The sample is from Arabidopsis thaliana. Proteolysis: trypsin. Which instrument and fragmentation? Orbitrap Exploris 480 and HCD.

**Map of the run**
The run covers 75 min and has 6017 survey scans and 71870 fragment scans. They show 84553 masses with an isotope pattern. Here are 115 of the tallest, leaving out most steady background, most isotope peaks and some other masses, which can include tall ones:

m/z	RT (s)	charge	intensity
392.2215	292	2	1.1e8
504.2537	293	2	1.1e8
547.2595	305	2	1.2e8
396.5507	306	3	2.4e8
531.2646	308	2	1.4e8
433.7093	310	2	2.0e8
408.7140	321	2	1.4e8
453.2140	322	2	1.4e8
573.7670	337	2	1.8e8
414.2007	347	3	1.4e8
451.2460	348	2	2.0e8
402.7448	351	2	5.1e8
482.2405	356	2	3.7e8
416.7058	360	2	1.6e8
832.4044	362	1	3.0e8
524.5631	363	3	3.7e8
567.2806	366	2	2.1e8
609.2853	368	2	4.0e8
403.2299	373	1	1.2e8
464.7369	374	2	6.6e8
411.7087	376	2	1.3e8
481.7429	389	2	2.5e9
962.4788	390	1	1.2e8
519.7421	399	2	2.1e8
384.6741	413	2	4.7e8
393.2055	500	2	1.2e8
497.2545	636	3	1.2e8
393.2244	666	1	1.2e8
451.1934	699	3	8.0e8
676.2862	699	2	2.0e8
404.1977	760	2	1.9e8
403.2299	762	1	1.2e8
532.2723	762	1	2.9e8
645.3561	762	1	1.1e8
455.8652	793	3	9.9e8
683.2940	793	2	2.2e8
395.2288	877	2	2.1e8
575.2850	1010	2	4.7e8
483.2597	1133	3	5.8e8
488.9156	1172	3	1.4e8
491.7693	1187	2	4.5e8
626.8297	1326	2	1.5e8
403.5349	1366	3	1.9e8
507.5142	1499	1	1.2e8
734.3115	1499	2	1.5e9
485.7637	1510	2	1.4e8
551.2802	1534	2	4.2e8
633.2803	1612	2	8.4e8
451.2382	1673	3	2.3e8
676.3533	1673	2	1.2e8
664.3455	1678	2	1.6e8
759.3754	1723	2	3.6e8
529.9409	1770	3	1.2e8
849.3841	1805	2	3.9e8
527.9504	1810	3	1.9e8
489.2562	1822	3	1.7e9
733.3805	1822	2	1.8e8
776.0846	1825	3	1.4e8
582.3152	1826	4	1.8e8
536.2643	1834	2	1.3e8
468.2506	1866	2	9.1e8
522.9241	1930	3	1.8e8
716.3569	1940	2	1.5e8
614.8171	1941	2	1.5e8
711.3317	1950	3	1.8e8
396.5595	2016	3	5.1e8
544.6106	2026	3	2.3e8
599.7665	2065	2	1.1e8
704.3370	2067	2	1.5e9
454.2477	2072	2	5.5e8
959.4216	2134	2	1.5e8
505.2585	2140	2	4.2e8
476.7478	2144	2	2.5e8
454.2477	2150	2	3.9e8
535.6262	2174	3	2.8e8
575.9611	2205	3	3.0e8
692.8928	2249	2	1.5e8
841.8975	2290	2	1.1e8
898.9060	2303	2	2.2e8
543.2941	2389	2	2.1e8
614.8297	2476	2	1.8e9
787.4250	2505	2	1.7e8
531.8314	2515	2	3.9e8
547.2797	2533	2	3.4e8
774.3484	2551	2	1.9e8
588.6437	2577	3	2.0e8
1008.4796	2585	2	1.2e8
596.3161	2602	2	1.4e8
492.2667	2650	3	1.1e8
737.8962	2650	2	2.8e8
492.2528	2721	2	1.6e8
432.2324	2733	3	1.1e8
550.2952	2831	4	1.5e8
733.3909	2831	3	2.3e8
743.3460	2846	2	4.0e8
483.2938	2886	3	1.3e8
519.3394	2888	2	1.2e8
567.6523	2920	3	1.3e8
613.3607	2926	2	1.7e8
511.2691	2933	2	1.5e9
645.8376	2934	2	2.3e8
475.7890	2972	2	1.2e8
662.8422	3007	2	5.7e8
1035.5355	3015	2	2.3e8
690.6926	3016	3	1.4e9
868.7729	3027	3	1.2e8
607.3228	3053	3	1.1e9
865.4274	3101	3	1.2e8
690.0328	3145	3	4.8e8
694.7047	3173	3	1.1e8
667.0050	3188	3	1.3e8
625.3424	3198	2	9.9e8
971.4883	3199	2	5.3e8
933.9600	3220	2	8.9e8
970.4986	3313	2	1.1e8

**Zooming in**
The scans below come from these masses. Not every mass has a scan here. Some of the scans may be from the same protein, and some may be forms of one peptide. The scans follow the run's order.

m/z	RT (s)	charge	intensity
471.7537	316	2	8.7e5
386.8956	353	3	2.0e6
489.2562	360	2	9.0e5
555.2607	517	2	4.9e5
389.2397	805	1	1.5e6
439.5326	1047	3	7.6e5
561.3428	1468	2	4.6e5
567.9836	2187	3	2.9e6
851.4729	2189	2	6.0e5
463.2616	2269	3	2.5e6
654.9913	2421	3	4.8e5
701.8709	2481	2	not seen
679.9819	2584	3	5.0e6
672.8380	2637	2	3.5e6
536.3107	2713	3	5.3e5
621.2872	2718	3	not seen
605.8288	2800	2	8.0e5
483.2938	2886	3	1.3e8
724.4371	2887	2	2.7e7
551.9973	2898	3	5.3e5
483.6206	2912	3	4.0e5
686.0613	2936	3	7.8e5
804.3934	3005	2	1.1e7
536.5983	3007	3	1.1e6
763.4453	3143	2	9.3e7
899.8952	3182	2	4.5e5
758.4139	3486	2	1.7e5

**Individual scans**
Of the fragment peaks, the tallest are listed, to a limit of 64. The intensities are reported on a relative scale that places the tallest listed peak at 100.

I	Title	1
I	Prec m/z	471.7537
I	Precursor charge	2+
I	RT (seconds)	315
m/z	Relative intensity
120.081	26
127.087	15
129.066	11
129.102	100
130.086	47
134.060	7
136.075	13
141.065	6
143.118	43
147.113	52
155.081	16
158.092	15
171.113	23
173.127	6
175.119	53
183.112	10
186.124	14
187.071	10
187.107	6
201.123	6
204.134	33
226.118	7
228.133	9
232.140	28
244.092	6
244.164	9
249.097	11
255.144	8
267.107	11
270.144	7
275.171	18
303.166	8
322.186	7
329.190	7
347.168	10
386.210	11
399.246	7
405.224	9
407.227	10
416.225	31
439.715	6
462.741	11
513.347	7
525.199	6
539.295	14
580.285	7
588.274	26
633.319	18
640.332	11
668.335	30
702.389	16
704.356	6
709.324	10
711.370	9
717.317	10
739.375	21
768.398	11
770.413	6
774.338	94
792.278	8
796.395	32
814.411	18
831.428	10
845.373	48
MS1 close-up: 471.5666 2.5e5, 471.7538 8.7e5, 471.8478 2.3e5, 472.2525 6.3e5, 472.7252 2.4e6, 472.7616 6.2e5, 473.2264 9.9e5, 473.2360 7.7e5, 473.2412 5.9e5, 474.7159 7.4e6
Sequences that fit:
- GPIRDEAGK	very high, 99%
Fragment assignments: {"y1": 147.113, "y2": 204.134, "y3": 275.171, "b2": 155.081, "b5": 539.295, "b6": 668.335, "b7": 739.375, "b8": 796.395, "y1-18": 129.102, "y1-17": 130.086, "y2-18": 186.124, "y2-17": 187.107, "y7-18": 770.413, "a2": 127.087, "a8": 768.398}

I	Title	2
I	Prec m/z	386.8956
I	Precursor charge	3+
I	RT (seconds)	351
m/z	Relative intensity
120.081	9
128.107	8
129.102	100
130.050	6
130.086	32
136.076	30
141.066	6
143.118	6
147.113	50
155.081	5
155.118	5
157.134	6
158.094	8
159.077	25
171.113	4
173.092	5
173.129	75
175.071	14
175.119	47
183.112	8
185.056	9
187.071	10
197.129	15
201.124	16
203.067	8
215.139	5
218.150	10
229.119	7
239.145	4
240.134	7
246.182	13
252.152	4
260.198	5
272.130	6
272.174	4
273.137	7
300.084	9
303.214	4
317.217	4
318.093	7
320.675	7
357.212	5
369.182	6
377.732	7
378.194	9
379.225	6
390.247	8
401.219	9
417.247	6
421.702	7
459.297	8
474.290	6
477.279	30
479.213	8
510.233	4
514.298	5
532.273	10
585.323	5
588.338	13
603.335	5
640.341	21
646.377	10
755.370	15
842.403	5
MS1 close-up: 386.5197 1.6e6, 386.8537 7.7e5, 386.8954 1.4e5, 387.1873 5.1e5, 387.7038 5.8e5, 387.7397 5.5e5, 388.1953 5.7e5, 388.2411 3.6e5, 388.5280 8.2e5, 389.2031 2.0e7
Sequences that fit:
- KKPTTEVEVK	moderate, 80%
Fragment assignments: {"y1": 147.113, "y2": 246.182, "y4": 474.290, "y5": 603.335, "b2^2": 129.102, "y1-17": 130.086, "y3-18": 357.212, "y5-18": 585.323}

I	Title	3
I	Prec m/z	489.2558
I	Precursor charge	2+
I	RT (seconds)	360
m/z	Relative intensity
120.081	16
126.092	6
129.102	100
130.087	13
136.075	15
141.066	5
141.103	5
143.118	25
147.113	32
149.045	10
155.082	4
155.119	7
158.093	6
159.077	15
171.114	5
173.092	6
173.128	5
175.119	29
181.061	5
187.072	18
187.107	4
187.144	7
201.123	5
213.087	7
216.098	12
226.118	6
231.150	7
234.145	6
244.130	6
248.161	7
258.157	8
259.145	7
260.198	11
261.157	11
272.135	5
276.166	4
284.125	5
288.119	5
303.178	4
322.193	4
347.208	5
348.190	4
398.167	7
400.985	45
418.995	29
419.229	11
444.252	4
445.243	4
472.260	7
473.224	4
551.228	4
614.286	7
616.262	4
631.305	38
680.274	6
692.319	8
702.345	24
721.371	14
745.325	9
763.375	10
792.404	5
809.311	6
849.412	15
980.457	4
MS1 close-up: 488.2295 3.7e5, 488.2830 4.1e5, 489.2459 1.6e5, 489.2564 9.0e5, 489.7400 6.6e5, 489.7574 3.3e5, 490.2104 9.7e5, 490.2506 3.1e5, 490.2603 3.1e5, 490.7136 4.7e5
Sequences that fit:
- KFAPDANSK	very high, 99%
Fragment assignments: {"y1": 147.113, "y2": 234.145, "y3": 348.190, "y4": 419.229, "y6": 631.305, "y7": 702.345, "y8": 849.412, "b3": 347.208, "y1-18": 129.102, "y1-17": 130.087, "y6-17": 614.286, "b2-18": 258.157, "b2-17": 259.145, "internal-APD": 284.125, "internal-PDAN": 398.167, "imm. F": 120.081}

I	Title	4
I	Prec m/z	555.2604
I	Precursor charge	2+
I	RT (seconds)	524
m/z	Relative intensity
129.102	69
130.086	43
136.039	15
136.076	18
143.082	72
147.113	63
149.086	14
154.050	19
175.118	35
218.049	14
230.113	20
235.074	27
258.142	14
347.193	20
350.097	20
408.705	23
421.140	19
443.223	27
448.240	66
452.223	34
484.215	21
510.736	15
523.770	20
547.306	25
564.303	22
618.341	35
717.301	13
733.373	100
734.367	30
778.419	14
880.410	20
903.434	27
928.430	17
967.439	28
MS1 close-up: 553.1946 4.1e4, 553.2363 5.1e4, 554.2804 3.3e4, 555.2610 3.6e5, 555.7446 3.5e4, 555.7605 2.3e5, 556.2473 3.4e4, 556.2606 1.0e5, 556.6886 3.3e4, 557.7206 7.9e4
Sequences that fit:
- AASM(+15.99)DAVTAEK	very high, 99%
Fragment assignments: {"y1": 147.113, "y3": 347.193, "y4": 448.240, "y5": 547.306, "y6": 618.341, "y7": 733.373, "y8": 880.410, "y9": 967.439, "b2": 143.082, "b3": 230.113, "y1-18": 129.102, "y1-17": 130.086, "y2-18": 258.142, "y10-18^2": 510.736, "internal-SM(+15.99)": 235.074, "internal-ASM(+15.99)D": 421.140}

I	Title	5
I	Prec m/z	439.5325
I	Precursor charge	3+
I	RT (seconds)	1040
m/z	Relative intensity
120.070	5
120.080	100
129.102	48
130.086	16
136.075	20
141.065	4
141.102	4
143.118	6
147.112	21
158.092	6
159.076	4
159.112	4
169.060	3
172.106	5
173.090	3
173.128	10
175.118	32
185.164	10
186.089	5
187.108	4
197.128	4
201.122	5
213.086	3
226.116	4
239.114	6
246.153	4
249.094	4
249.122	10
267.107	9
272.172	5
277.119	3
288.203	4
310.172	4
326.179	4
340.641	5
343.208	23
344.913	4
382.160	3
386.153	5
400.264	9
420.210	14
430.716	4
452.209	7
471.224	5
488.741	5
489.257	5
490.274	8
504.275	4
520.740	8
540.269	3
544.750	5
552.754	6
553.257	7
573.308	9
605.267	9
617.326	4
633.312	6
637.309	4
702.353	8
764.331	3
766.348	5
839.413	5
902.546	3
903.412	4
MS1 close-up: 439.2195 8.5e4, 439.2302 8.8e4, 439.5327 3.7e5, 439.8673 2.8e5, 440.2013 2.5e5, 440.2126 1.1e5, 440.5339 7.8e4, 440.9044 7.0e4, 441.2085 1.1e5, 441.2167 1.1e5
Sequences that fit:
- FEHHEM(+15.99)FPAR	very high, 99%
Fragment assignments: {"y1": 175.118, "y2": 246.153, "y3": 343.208, "y3^2": 172.106, "y4": 490.274, "y5": 637.309, "y6": 766.348, "y7": 903.412, "y7^2": 452.209, "y8^2": 520.740, "b2": 277.119, "b5^2": 340.641, "y1-17": 158.092, "y3-17": 326.179, "y5-64": 573.308, "y6-64": 702.353, "y7-64": 839.413, "y7-64^2": 420.210, "y8-64^2": 488.741, "a2": 249.122, "imm. F": 120.080}

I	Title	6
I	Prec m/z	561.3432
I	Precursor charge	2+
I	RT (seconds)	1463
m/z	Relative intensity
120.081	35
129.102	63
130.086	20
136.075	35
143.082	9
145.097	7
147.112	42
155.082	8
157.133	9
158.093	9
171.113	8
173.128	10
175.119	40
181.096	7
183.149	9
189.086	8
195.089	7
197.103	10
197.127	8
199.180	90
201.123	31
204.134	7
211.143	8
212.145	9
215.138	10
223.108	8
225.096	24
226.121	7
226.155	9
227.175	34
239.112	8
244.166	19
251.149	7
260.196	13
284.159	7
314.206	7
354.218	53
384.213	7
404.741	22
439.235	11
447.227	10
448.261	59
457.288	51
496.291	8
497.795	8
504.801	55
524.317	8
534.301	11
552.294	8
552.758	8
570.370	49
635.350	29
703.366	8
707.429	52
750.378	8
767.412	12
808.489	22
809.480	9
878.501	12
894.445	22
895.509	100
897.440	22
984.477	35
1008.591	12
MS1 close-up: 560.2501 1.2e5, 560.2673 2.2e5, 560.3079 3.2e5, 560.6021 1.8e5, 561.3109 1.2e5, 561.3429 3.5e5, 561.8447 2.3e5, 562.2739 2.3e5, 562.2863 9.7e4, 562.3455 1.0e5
Sequences that fit:
- ILSTHLGRPK	very high, 99%
Fragment assignments: {"y1": 147.112, "y2": 244.166, "y4": 457.288, "y5": 570.370, "y6": 707.429, "y6^2": 354.218, "y7^2": 404.741, "y8": 895.509, "y8^2": 448.261, "y9": 1008.591, "y9^2": 504.801, "b2": 227.175, "b3": 314.206, "y1-18": 129.102, "y1-17": 130.086, "y2-18": 226.155, "y9-17^2": 496.291, "b5-18": 534.301, "a2": 199.180, "internal-LG": 171.113, "internal-LS-28": 173.128, "internal-ST": 189.086, "internal-LS": 201.123, "internal-TH": 239.112, "internal-HL": 251.149}

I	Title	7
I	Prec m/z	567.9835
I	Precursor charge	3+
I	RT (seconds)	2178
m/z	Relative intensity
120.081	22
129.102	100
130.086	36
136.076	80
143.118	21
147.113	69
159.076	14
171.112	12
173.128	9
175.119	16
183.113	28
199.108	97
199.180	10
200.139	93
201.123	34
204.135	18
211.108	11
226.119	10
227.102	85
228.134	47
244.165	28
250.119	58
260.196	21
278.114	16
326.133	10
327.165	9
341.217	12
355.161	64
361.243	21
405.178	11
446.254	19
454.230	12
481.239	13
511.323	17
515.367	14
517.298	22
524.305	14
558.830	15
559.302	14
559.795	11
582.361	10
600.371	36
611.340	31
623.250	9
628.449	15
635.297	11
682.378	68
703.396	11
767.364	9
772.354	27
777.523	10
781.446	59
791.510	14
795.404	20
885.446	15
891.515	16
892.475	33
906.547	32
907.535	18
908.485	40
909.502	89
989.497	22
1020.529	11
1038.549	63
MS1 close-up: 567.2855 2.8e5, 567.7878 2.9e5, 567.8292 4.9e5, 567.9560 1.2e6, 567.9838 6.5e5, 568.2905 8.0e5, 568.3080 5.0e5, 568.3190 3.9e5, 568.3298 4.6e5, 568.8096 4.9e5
Sequences that fit:
- KGVTTIIGGGDSVAAVEK	high, 90%
Fragment assignments: {"y1": 147.113, "y5": 517.298, "y7": 703.396, "y11": 989.497, "b6": 600.371, "y1-18": 129.102, "y1-17": 130.086, "b6-18": 582.361}
Further peaks fit a co-eluting peptide: NILTNVYGNK, 2+, precursor 568.31. Ions: b2 228.134, b3 341.217, y4 481.239, y7 795.404, y8 908.485

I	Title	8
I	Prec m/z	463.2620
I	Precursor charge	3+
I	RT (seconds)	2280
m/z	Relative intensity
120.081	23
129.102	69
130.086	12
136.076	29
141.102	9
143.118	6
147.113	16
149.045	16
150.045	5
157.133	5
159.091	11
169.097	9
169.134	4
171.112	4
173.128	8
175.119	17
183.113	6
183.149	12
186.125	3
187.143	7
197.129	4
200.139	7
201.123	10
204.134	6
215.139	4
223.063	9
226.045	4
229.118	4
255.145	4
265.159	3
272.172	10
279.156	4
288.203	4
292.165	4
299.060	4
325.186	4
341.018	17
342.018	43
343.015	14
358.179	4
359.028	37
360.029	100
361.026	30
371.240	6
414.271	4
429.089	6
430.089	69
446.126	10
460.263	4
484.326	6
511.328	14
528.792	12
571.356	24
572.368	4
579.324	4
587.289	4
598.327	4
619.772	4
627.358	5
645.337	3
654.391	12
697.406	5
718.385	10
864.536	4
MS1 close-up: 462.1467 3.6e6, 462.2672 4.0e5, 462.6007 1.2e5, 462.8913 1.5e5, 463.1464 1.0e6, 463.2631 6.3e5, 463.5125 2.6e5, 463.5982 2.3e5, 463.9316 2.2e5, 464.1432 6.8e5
Sequences that fit:
- YKPAPIM(+15.99)SLVPR	very high, 99%
Fragment assignments: {"y1": 175.119, "y2": 272.172, "y3": 371.240, "y3^2": 186.125, "y4": 484.326, "y5": 571.356, "y6": 718.385, "b2": 292.165, "b4": 460.263, "b5^2": 279.156, "y2-17": 255.145, "y6-64": 654.391, "b11-18^2": 598.327, "imm. Y": 136.076}

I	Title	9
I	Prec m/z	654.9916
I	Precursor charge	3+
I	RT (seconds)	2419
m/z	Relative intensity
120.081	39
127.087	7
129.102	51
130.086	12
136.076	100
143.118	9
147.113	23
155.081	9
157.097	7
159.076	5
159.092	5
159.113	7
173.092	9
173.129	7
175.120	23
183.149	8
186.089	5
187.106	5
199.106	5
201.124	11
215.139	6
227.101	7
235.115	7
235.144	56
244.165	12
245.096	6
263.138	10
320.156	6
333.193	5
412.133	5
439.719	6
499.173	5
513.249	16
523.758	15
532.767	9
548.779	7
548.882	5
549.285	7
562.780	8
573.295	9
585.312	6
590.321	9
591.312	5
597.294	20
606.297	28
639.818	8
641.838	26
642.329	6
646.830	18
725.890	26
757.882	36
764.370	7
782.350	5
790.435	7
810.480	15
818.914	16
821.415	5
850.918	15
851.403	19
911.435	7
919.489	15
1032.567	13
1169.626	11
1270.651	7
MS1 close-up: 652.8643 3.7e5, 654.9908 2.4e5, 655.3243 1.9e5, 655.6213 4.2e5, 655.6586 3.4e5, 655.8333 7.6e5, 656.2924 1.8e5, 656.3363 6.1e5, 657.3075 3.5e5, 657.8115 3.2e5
Sequences that fit:
- YVGEPM(+15.99)THLESIASSAVR	very high, 99%
Fragment assignments: {"y1": 175.120, "y6": 590.321, "y8": 790.435, "y9": 919.489, "y10": 1032.567, "y11": 1169.626, "y11^2": 585.312, "y12": 1270.651, "y14^2": 757.882, "y16^2": 850.918, "b2": 263.138, "b3": 320.156, "y6-17": 573.295, "y16-64^2": 818.914, "a2": 235.144, "imm. Y": 136.076}

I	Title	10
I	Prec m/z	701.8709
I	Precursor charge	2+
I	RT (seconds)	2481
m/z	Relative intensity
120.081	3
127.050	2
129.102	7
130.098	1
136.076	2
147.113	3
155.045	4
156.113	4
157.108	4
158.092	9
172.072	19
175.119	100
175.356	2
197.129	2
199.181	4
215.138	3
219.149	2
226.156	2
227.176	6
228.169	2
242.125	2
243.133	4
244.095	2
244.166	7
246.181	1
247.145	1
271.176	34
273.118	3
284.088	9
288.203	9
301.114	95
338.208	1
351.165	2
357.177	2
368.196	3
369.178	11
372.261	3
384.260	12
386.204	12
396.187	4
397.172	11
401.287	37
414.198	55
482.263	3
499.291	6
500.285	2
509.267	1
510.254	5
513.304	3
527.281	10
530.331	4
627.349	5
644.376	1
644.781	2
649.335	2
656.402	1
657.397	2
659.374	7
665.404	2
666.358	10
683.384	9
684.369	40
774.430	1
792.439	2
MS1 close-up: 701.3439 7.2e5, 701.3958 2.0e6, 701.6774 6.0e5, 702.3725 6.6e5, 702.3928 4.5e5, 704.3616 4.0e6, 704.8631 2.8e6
Sequences that fit: unknown

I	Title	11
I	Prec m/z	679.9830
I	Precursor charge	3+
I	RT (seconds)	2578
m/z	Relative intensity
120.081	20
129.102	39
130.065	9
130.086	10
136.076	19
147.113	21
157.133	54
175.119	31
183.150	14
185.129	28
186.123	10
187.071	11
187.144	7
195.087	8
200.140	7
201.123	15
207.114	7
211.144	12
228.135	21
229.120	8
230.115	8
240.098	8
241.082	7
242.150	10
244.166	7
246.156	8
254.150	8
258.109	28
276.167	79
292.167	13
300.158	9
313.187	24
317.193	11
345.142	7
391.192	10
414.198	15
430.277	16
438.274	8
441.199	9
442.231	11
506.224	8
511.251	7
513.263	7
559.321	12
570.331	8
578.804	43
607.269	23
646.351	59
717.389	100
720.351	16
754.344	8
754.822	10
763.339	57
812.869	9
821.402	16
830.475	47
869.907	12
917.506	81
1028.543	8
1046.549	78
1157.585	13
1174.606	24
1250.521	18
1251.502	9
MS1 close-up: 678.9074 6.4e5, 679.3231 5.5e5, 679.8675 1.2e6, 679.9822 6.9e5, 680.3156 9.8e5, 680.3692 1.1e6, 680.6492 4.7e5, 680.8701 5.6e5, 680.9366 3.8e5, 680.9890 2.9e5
Sequences that fit:
- ADLNVPLDDNQTITDDTR with a sodium ion in place of a proton (+21.982 Da); the site is not settled	high, 90%
Fragment assignments: {"y1": 175.119, "y2": 276.167, "y3": 391.192, "y4": 506.224, "y5": 607.269, "y6": 720.351, "y7": 821.402, "y13^2": 763.339, "y14^2": 812.869, "y15^2": 869.907, "b2": 187.071, "b3": 300.158, "b4": 414.198, "b5": 513.263, "y13-18^2": 754.344, "y13-17^2": 754.822, "internal-DLNV": 442.231}

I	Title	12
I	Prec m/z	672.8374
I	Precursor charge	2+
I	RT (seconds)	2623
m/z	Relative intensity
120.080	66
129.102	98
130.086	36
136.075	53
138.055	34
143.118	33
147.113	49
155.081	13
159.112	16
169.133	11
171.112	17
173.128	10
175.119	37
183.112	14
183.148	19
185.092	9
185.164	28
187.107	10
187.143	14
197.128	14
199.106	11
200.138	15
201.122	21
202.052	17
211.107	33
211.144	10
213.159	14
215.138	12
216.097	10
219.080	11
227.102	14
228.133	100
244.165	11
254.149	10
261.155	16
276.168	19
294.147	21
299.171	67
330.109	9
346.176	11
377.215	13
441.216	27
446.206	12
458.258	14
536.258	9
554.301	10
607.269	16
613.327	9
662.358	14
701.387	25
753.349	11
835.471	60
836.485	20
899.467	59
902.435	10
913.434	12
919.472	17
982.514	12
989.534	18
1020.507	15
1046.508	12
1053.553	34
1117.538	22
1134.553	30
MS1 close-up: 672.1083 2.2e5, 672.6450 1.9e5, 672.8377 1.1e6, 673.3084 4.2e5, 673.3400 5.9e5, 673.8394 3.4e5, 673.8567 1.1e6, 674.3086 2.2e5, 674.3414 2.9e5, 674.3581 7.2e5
Sequences that fit:
- VQAM(+15.99)PTFIFM(+15.99)K	very high, 99%
Fragment assignments: {"y1": 147.113, "y2": 294.147, "y3": 441.216, "y4": 554.301, "y7": 899.467, "y8": 1046.508, "y9": 1117.538, "b2": 228.133, "b3": 299.171, "b4": 446.206, "y1-18": 129.102, "y1-17": 130.086, "y3-64": 377.215, "y7-64": 835.471, "b2-17": 211.107, "a2": 200.138, "internal-PTF": 346.176, "imm. F": 120.080}

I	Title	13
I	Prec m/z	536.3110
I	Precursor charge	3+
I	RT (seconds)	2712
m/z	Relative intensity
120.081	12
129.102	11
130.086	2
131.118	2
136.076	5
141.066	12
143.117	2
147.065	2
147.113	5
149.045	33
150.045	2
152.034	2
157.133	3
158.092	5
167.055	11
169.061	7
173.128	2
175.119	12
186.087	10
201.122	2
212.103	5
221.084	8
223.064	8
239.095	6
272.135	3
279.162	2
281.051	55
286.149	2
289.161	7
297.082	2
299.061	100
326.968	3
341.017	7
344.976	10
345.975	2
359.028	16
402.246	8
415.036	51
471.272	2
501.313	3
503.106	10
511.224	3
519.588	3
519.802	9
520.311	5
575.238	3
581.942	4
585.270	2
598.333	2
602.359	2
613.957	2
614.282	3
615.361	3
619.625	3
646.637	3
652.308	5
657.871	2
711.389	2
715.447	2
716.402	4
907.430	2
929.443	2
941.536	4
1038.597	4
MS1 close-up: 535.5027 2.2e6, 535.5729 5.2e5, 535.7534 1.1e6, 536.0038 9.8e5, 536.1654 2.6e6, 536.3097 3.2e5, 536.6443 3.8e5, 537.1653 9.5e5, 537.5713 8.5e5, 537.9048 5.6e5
Sequences that fit:
- LQDVIPPEIGELKR	high, 90%
Fragment assignments: {"y1": 175.119, "y5": 602.359, "y6": 715.447, "y8": 941.536, "y8^2": 471.272, "y9": 1038.597, "y9^2": 519.802, "y1-17": 158.092}

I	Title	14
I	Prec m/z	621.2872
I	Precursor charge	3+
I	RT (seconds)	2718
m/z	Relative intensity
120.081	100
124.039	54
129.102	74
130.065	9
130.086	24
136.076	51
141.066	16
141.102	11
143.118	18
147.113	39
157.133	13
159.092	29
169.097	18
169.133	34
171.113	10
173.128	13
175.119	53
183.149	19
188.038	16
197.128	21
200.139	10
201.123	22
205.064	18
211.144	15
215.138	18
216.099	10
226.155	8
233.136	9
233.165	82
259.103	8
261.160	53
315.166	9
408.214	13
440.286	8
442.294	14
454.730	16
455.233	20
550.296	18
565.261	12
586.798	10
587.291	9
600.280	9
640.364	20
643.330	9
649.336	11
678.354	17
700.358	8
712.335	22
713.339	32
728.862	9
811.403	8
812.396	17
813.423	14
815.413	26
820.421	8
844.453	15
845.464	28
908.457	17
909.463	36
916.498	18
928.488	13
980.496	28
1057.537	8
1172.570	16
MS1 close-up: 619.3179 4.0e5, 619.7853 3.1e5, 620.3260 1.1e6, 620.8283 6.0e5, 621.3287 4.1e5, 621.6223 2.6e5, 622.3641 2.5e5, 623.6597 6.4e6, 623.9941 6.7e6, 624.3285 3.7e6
Sequences that fit:
- GM(+15.99)NSGNLDEIHQFLDR	very high, 99%
Fragment assignments: {"y1": 175.119, "y4": 550.296, "y5": 678.354, "y6": 815.413, "y6^2": 408.214, "y7": 928.488, "y8": 1057.537, "y9": 1172.570, "y9^2": 586.798, "y10^2": 643.330, "y11^2": 700.358, "y12^2": 728.862, "b2": 205.064, "b2-64": 141.066, "internal-NSG": 259.103, "imm. F": 120.081}

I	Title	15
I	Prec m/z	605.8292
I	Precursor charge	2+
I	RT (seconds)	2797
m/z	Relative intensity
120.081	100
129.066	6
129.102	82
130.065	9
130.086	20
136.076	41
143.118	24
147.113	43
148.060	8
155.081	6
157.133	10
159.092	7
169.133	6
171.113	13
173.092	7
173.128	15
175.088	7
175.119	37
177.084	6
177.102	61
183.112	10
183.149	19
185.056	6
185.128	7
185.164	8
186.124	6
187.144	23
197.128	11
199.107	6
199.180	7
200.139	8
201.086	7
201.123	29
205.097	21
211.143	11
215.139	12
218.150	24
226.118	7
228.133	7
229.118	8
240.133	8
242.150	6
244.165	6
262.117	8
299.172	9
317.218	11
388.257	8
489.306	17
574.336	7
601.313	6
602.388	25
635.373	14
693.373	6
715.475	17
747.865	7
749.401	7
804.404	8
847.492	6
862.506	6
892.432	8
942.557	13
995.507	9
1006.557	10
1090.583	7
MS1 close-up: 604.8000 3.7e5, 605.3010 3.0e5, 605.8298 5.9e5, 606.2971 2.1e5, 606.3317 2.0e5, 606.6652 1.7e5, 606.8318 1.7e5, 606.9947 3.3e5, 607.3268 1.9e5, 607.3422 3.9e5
Sequences that fit:
- GFGSM(+15.99)LLTAVAK	very high, 99%
Fragment assignments: {"y1": 147.113, "y2": 218.150, "y3": 317.218, "y4": 388.257, "y5": 489.306, "y6": 602.388, "y7": 715.475, "y8": 862.506, "y10": 1006.557, "b2": 205.097, "b3": 262.117, "y1-18": 129.102, "y1-17": 130.086, "y2-18": 200.139, "y2-17": 201.123, "y10-64": 942.557, "a2": 177.102, "internal-AV-28": 143.118, "internal-TA-18": 155.081, "internal-AV": 171.113, "internal-TA": 173.092, "internal-LT-28": 187.144, "internal-LT-18": 197.128, "internal-LT": 215.139, "internal-AVA": 242.150, "imm. F": 120.081}

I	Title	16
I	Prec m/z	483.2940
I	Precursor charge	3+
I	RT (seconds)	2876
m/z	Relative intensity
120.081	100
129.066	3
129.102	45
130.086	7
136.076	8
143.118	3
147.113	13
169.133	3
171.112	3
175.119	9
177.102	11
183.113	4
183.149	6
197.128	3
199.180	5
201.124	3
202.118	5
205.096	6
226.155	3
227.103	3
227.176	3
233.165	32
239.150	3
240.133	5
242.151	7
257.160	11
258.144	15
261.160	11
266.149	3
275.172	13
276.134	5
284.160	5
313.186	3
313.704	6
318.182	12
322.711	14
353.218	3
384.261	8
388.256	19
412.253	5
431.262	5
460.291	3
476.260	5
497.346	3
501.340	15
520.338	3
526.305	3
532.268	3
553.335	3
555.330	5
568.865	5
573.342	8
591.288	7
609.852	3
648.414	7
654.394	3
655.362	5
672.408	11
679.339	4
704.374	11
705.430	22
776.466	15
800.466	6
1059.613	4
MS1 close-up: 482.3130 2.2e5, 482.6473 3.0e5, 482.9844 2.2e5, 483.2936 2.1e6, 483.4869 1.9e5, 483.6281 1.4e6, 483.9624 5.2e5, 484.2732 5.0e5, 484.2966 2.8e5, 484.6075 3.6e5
Sequences that fit:
- FLKPSVAGFLLQK	very high, 99%
Fragment assignments: {"y1": 147.113, "y2": 275.172, "y3": 388.256, "y4": 501.340, "y5": 648.414, "y6": 705.430, "y6^2": 353.218, "y7": 776.466, "y10": 1059.613, "b2": 261.160, "b5": 573.342, "b6": 672.408, "b8": 800.466, "y1-18": 129.102, "y1-17": 130.086, "y2-18": 257.160, "y2-17": 258.144, "b5-18": 555.330, "b6-18": 654.394, "a2": 233.165, "internal-AG": 129.066, "internal-VA-28": 143.118, "internal-VA": 171.112, "internal-GF-28": 177.102, "internal-LL-28": 199.180, "internal-GF": 205.096, "internal-KP": 226.155, "internal-LL": 227.176, "internal-LQ": 242.151, "internal-PSV-18": 266.149, "internal-AGF": 276.134, "internal-PSV": 284.160, "internal-KPS": 313.186, "internal-GFL": 318.182, "internal-KPSV": 412.253, "imm. F": 120.081}

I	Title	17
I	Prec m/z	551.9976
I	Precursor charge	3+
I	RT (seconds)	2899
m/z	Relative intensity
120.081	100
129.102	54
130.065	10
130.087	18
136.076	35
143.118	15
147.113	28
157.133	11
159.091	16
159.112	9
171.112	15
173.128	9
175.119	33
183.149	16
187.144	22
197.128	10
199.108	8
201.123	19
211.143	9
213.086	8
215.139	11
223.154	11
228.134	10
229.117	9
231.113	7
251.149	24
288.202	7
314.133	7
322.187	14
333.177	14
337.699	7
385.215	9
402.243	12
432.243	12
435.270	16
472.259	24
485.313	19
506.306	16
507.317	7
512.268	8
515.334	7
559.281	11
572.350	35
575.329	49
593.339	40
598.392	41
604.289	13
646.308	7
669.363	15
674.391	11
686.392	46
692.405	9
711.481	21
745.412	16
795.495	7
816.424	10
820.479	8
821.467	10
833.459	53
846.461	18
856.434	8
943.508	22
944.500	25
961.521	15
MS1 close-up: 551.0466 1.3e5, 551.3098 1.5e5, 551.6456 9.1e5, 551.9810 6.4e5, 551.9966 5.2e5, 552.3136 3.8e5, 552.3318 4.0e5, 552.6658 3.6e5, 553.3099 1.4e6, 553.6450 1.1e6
Sequences that fit:
- KGVSLLLPTDVVVADK	very high, 99%
Fragment assignments: {"y1": 147.113, "y3": 333.177, "y4": 432.243, "y7": 745.412, "y8": 846.461, "y9": 943.508, "y9^2": 472.259, "b5": 485.313, "b6": 598.392, "b7": 711.481, "y1-18": 129.102, "y1-17": 130.087}

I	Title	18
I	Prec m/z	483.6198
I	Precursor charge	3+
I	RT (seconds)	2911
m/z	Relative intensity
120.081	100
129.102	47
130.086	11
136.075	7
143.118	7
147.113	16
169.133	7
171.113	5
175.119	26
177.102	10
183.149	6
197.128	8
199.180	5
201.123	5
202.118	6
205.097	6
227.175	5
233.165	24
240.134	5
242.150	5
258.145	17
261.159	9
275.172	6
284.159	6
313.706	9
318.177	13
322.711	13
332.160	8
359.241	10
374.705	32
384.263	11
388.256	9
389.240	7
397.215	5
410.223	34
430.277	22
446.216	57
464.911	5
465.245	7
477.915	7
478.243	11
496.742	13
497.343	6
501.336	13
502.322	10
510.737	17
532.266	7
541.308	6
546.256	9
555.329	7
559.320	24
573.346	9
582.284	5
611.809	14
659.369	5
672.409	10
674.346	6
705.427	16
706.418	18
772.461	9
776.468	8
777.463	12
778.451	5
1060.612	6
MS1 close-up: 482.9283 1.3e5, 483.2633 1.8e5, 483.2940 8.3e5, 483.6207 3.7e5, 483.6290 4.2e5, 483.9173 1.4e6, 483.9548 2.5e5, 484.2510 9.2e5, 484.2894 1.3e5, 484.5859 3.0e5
Sequences that fit:
- FLKPSVAGFLLQ(+0.98)K	very low, 30%
- FLKPSVAGFLLQK at M+1	very low, 25%
Fragment assignments (best match): {"y1": 147.113, "y3": 389.240, "y4": 502.322, "y6": 706.418, "y7": 777.463, "b2": 261.159, "b5": 573.346, "b6": 672.409, "b10": 1060.612, "y1-18": 129.102, "y1-17": 130.086, "y2-18": 258.145, "b5-18": 555.329, "a2": 233.165, "internal-PSV": 284.159, "imm. F": 120.081}

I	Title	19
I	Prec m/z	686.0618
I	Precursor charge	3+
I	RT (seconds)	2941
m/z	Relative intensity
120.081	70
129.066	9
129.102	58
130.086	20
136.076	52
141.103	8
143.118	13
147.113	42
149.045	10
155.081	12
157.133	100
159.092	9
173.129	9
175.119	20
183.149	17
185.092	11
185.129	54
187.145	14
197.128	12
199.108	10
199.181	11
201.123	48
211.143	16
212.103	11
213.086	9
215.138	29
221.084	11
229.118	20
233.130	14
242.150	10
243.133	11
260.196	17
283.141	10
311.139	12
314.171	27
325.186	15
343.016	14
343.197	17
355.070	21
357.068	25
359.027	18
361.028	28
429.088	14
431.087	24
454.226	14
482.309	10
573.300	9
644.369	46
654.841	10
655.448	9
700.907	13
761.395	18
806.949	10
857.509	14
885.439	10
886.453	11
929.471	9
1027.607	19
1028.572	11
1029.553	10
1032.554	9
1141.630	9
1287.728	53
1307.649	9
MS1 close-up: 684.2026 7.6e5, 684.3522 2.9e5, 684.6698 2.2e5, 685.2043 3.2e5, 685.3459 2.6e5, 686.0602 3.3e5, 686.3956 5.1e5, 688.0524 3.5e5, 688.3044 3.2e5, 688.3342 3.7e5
Sequences that fit:
- AIELQTLPYGLSDKPAVLK	very high, 99%
Fragment assignments: {"y1": 147.113, "y2": 260.196, "y6": 655.448, "y8": 857.509, "y10": 1027.607, "y12": 1287.728, "y12^2": 644.369, "y13^2": 700.907, "b2": 185.129, "b3": 314.171, "b9": 1029.553, "y1-18": 129.102, "y1-17": 130.086, "y15-17^2": 806.949, "a2": 157.133, "internal-LQT-18": 325.186, "internal-LQT": 343.197, "imm. Y": 136.076}

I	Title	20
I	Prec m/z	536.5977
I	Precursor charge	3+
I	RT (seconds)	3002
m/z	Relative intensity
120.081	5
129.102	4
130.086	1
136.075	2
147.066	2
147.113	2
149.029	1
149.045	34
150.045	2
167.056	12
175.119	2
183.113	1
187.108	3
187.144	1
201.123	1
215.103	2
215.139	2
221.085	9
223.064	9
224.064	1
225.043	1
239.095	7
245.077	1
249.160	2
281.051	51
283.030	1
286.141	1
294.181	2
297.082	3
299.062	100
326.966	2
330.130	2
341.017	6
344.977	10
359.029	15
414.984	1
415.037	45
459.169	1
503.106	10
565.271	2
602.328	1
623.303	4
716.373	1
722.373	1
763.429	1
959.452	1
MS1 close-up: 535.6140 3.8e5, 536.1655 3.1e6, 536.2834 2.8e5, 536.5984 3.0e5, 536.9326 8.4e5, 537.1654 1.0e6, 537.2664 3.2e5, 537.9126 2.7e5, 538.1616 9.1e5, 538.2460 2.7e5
Sequences that fit:
- VDVDELNTVAEEFK	high, 90%
Fragment assignments: {"y1": 147.113, "y2": 294.181, "y5": 623.303, "y6": 722.373, "b2": 215.103, "y1-18": 129.102, "y1-17": 130.086, "a2": 187.108, "imm. F": 120.081}

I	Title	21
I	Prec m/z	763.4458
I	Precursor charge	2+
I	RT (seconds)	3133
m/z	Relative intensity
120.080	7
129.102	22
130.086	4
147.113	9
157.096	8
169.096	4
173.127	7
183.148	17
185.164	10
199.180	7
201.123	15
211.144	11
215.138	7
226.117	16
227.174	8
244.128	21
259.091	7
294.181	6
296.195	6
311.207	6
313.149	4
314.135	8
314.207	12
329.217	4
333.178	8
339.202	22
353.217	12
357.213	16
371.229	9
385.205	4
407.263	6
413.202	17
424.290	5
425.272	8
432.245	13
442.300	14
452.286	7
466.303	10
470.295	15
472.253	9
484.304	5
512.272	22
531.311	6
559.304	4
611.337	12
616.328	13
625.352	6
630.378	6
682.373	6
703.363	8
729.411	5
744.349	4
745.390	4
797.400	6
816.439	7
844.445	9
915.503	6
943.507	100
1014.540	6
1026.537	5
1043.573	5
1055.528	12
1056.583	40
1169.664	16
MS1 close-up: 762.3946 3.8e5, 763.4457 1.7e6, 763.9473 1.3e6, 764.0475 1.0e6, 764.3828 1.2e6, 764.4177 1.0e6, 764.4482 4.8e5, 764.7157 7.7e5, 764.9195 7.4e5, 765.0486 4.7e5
Compared with scan 17, this peptide measures about 128.09 Da lighter. Recurring here: scan 17's y1, y3, y4, y9 and y9^2. Moved by the same mass: scan 17's b5 to 357.213 (b4 here), b6 to 470.295 (b5 here).
Sequences that fit:
- GVSLLLPTDVVVADK	very high, 99%
Fragment assignments: {"y1": 147.113, "y3": 333.178, "y4": 432.245, "y5": 531.311, "y6": 630.378, "y9": 943.507, "y9^2": 472.253, "y10": 1056.583, "y11": 1169.664, "b2": 157.096, "b3": 244.128, "b4": 357.213, "b5": 470.295, "y1-17": 130.086, "b3-18": 226.117, "b4-18": 339.202, "b5-18": 452.286, "a2": 129.102, "a4": 329.217, "a5": 442.300, "internal-SL-28": 173.127, "internal-LP-28": 183.148, "internal-LL-28": 199.180, "internal-SL": 201.123, "internal-LP": 211.144, "internal-LL": 227.174, "internal-SLL-18": 296.195, "internal-PTD": 314.135, "internal-SLL": 314.207, "internal-VVAD": 385.205, "internal-PTDV": 413.202, "internal-LLPT": 425.272, "internal-PTDVV": 512.272, "internal-PTDVVV": 611.337}

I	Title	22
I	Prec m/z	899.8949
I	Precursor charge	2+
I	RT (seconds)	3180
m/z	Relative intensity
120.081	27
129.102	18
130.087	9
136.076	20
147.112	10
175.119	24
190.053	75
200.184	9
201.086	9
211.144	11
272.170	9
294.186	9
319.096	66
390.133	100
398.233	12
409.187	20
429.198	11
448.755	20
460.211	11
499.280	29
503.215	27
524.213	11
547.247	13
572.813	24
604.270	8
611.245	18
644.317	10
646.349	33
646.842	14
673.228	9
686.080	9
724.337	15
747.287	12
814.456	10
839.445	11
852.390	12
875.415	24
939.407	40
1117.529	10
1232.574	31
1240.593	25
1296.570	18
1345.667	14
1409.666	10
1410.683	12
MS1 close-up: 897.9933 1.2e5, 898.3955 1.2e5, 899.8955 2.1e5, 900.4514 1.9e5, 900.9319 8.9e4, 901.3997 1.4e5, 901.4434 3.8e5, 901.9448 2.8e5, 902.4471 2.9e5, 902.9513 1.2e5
Sequences that fit:
- (+42.01)-M(+15.99)EAIDELSQLSDSM(+15.99)R	very high, 99%
Fragment assignments: {"y1": 175.119, "y3": 409.187, "y4": 524.213, "y5": 611.245, "y6": 724.337, "y7": 852.390, "y11": 1296.570, "y12": 1409.666, "b1": 190.053, "b2": 319.096, "b3": 390.133, "b4": 503.215, "b6": 747.287, "y5-64": 547.247, "y11-64": 1232.574, "y12-64": 1345.667, "internal-EA": 201.086, "internal-EAID": 429.198}

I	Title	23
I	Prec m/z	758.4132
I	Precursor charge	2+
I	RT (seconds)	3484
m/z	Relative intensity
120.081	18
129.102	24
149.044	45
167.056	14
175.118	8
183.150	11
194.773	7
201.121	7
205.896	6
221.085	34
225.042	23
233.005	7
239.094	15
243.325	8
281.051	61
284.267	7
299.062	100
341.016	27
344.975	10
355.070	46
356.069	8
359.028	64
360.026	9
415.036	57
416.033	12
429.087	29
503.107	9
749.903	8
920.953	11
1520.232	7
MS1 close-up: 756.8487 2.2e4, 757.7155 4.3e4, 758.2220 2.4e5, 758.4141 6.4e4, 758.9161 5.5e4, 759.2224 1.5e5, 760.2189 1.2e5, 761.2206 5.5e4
Sequences that fit: no confident match

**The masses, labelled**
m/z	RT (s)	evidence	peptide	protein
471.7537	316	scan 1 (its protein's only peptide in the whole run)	GPIRDEAGK	XXT5 (rests on one peptide)
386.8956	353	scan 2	KKPTTEVEVK (uncertain)	-
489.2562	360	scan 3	KFAPDANSK	PGK1 (or a close relative)
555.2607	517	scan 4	AASM(+15.99)DAVTAEK	DAPF
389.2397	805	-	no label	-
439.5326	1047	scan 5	FEHHEM(+15.99)FPAR	DAPF
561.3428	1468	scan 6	ILSTHLGRPK	PGK1 (or a close relative)
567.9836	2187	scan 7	KGVTTIIGGGDSVAAVEK	PGK1 (or a close relative)
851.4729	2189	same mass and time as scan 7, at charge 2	KGVTTIIGGGDSVAAVEK	PGK1 (or a close relative)
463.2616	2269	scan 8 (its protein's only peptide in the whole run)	YKPAPIM(+15.99)SLVPR	Glycoside hydrolase family 19 catalytic domain-containing protein (A0A654FL20) (rests on one peptide)
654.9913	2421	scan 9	YVGEPM(+15.99)THLESIASSAVR	Pyruvate kinase (Q94KE3)
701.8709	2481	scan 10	no label	-
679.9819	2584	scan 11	ADLNVPLDDNQTITDDTR + a sodium ion in place of a proton (+21.982 Da) (site open)	PGK1
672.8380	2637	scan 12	VQAM(+15.99)PTFIFM(+15.99)K	TRX3
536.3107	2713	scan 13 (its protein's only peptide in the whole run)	LQDVIPPEIGELKR	MFB13.23 (rests on one peptide)
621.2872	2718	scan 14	GM(+15.99)NSGNLDEIHQFLDR	PDK
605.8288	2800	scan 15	GFGSM(+15.99)LLTAVAK	GNAT8
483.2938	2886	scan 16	FLKPSVAGFLLQK	PGK1 (or a close relative)
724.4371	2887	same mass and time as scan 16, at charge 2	FLKPSVAGFLLQK	PGK1 (or a close relative)
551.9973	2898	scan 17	KGVSLLLPTDVVVADK	PGK1
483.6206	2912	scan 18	FLKPSVAGFLLQ(+0.98)K (only a guess)	PGK1 (or a close relative), if the peptide is right
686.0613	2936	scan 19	AIELQTLPYGLSDKPAVLK	PDK
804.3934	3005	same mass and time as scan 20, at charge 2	VDVDELNTVAEEFK	TRX3
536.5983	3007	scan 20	VDVDELNTVAEEFK	TRX3
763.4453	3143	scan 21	GVSLLLPTDVVVADK	PGK1
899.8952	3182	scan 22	(+42.01)-M(+15.99)EAIDELSQLSDSM(+15.99)R	DRP2B
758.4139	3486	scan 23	no label	-

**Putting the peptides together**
- Scans 3, 6, 7, 11, 16, 17 and 21: 7 peptides of Phosphoglycerate kinase 1, chloroplastic (PGK1, Q9LD57). These scans cover residues 99-116, 135-144, 241-253, 336-359 and 424-441 of its 481 residues. 4 of the peptides could also come from a close relative. Scan 18 may belong here too.
- Scans 4 and 5: 2 peptides of Diaminopimelate epimerase, chloroplastic (DAPF, Q9LFG2). These scans cover residues 53-63 and 267-276 of its 362 residues.
- Scans 12 and 20: 2 peptides of Thioredoxin H3 (TRX3, Q42403). These scans cover residues 64-88 of its 118 residues.
- Scans 14 and 19: 2 peptides of [Pyruvate dehydrogenase (acetyl-transferring)] kinase, mitochondrial (PDK, Q9SBJ1). These scans cover residues 65-83 and 138-153 of its 366 residues.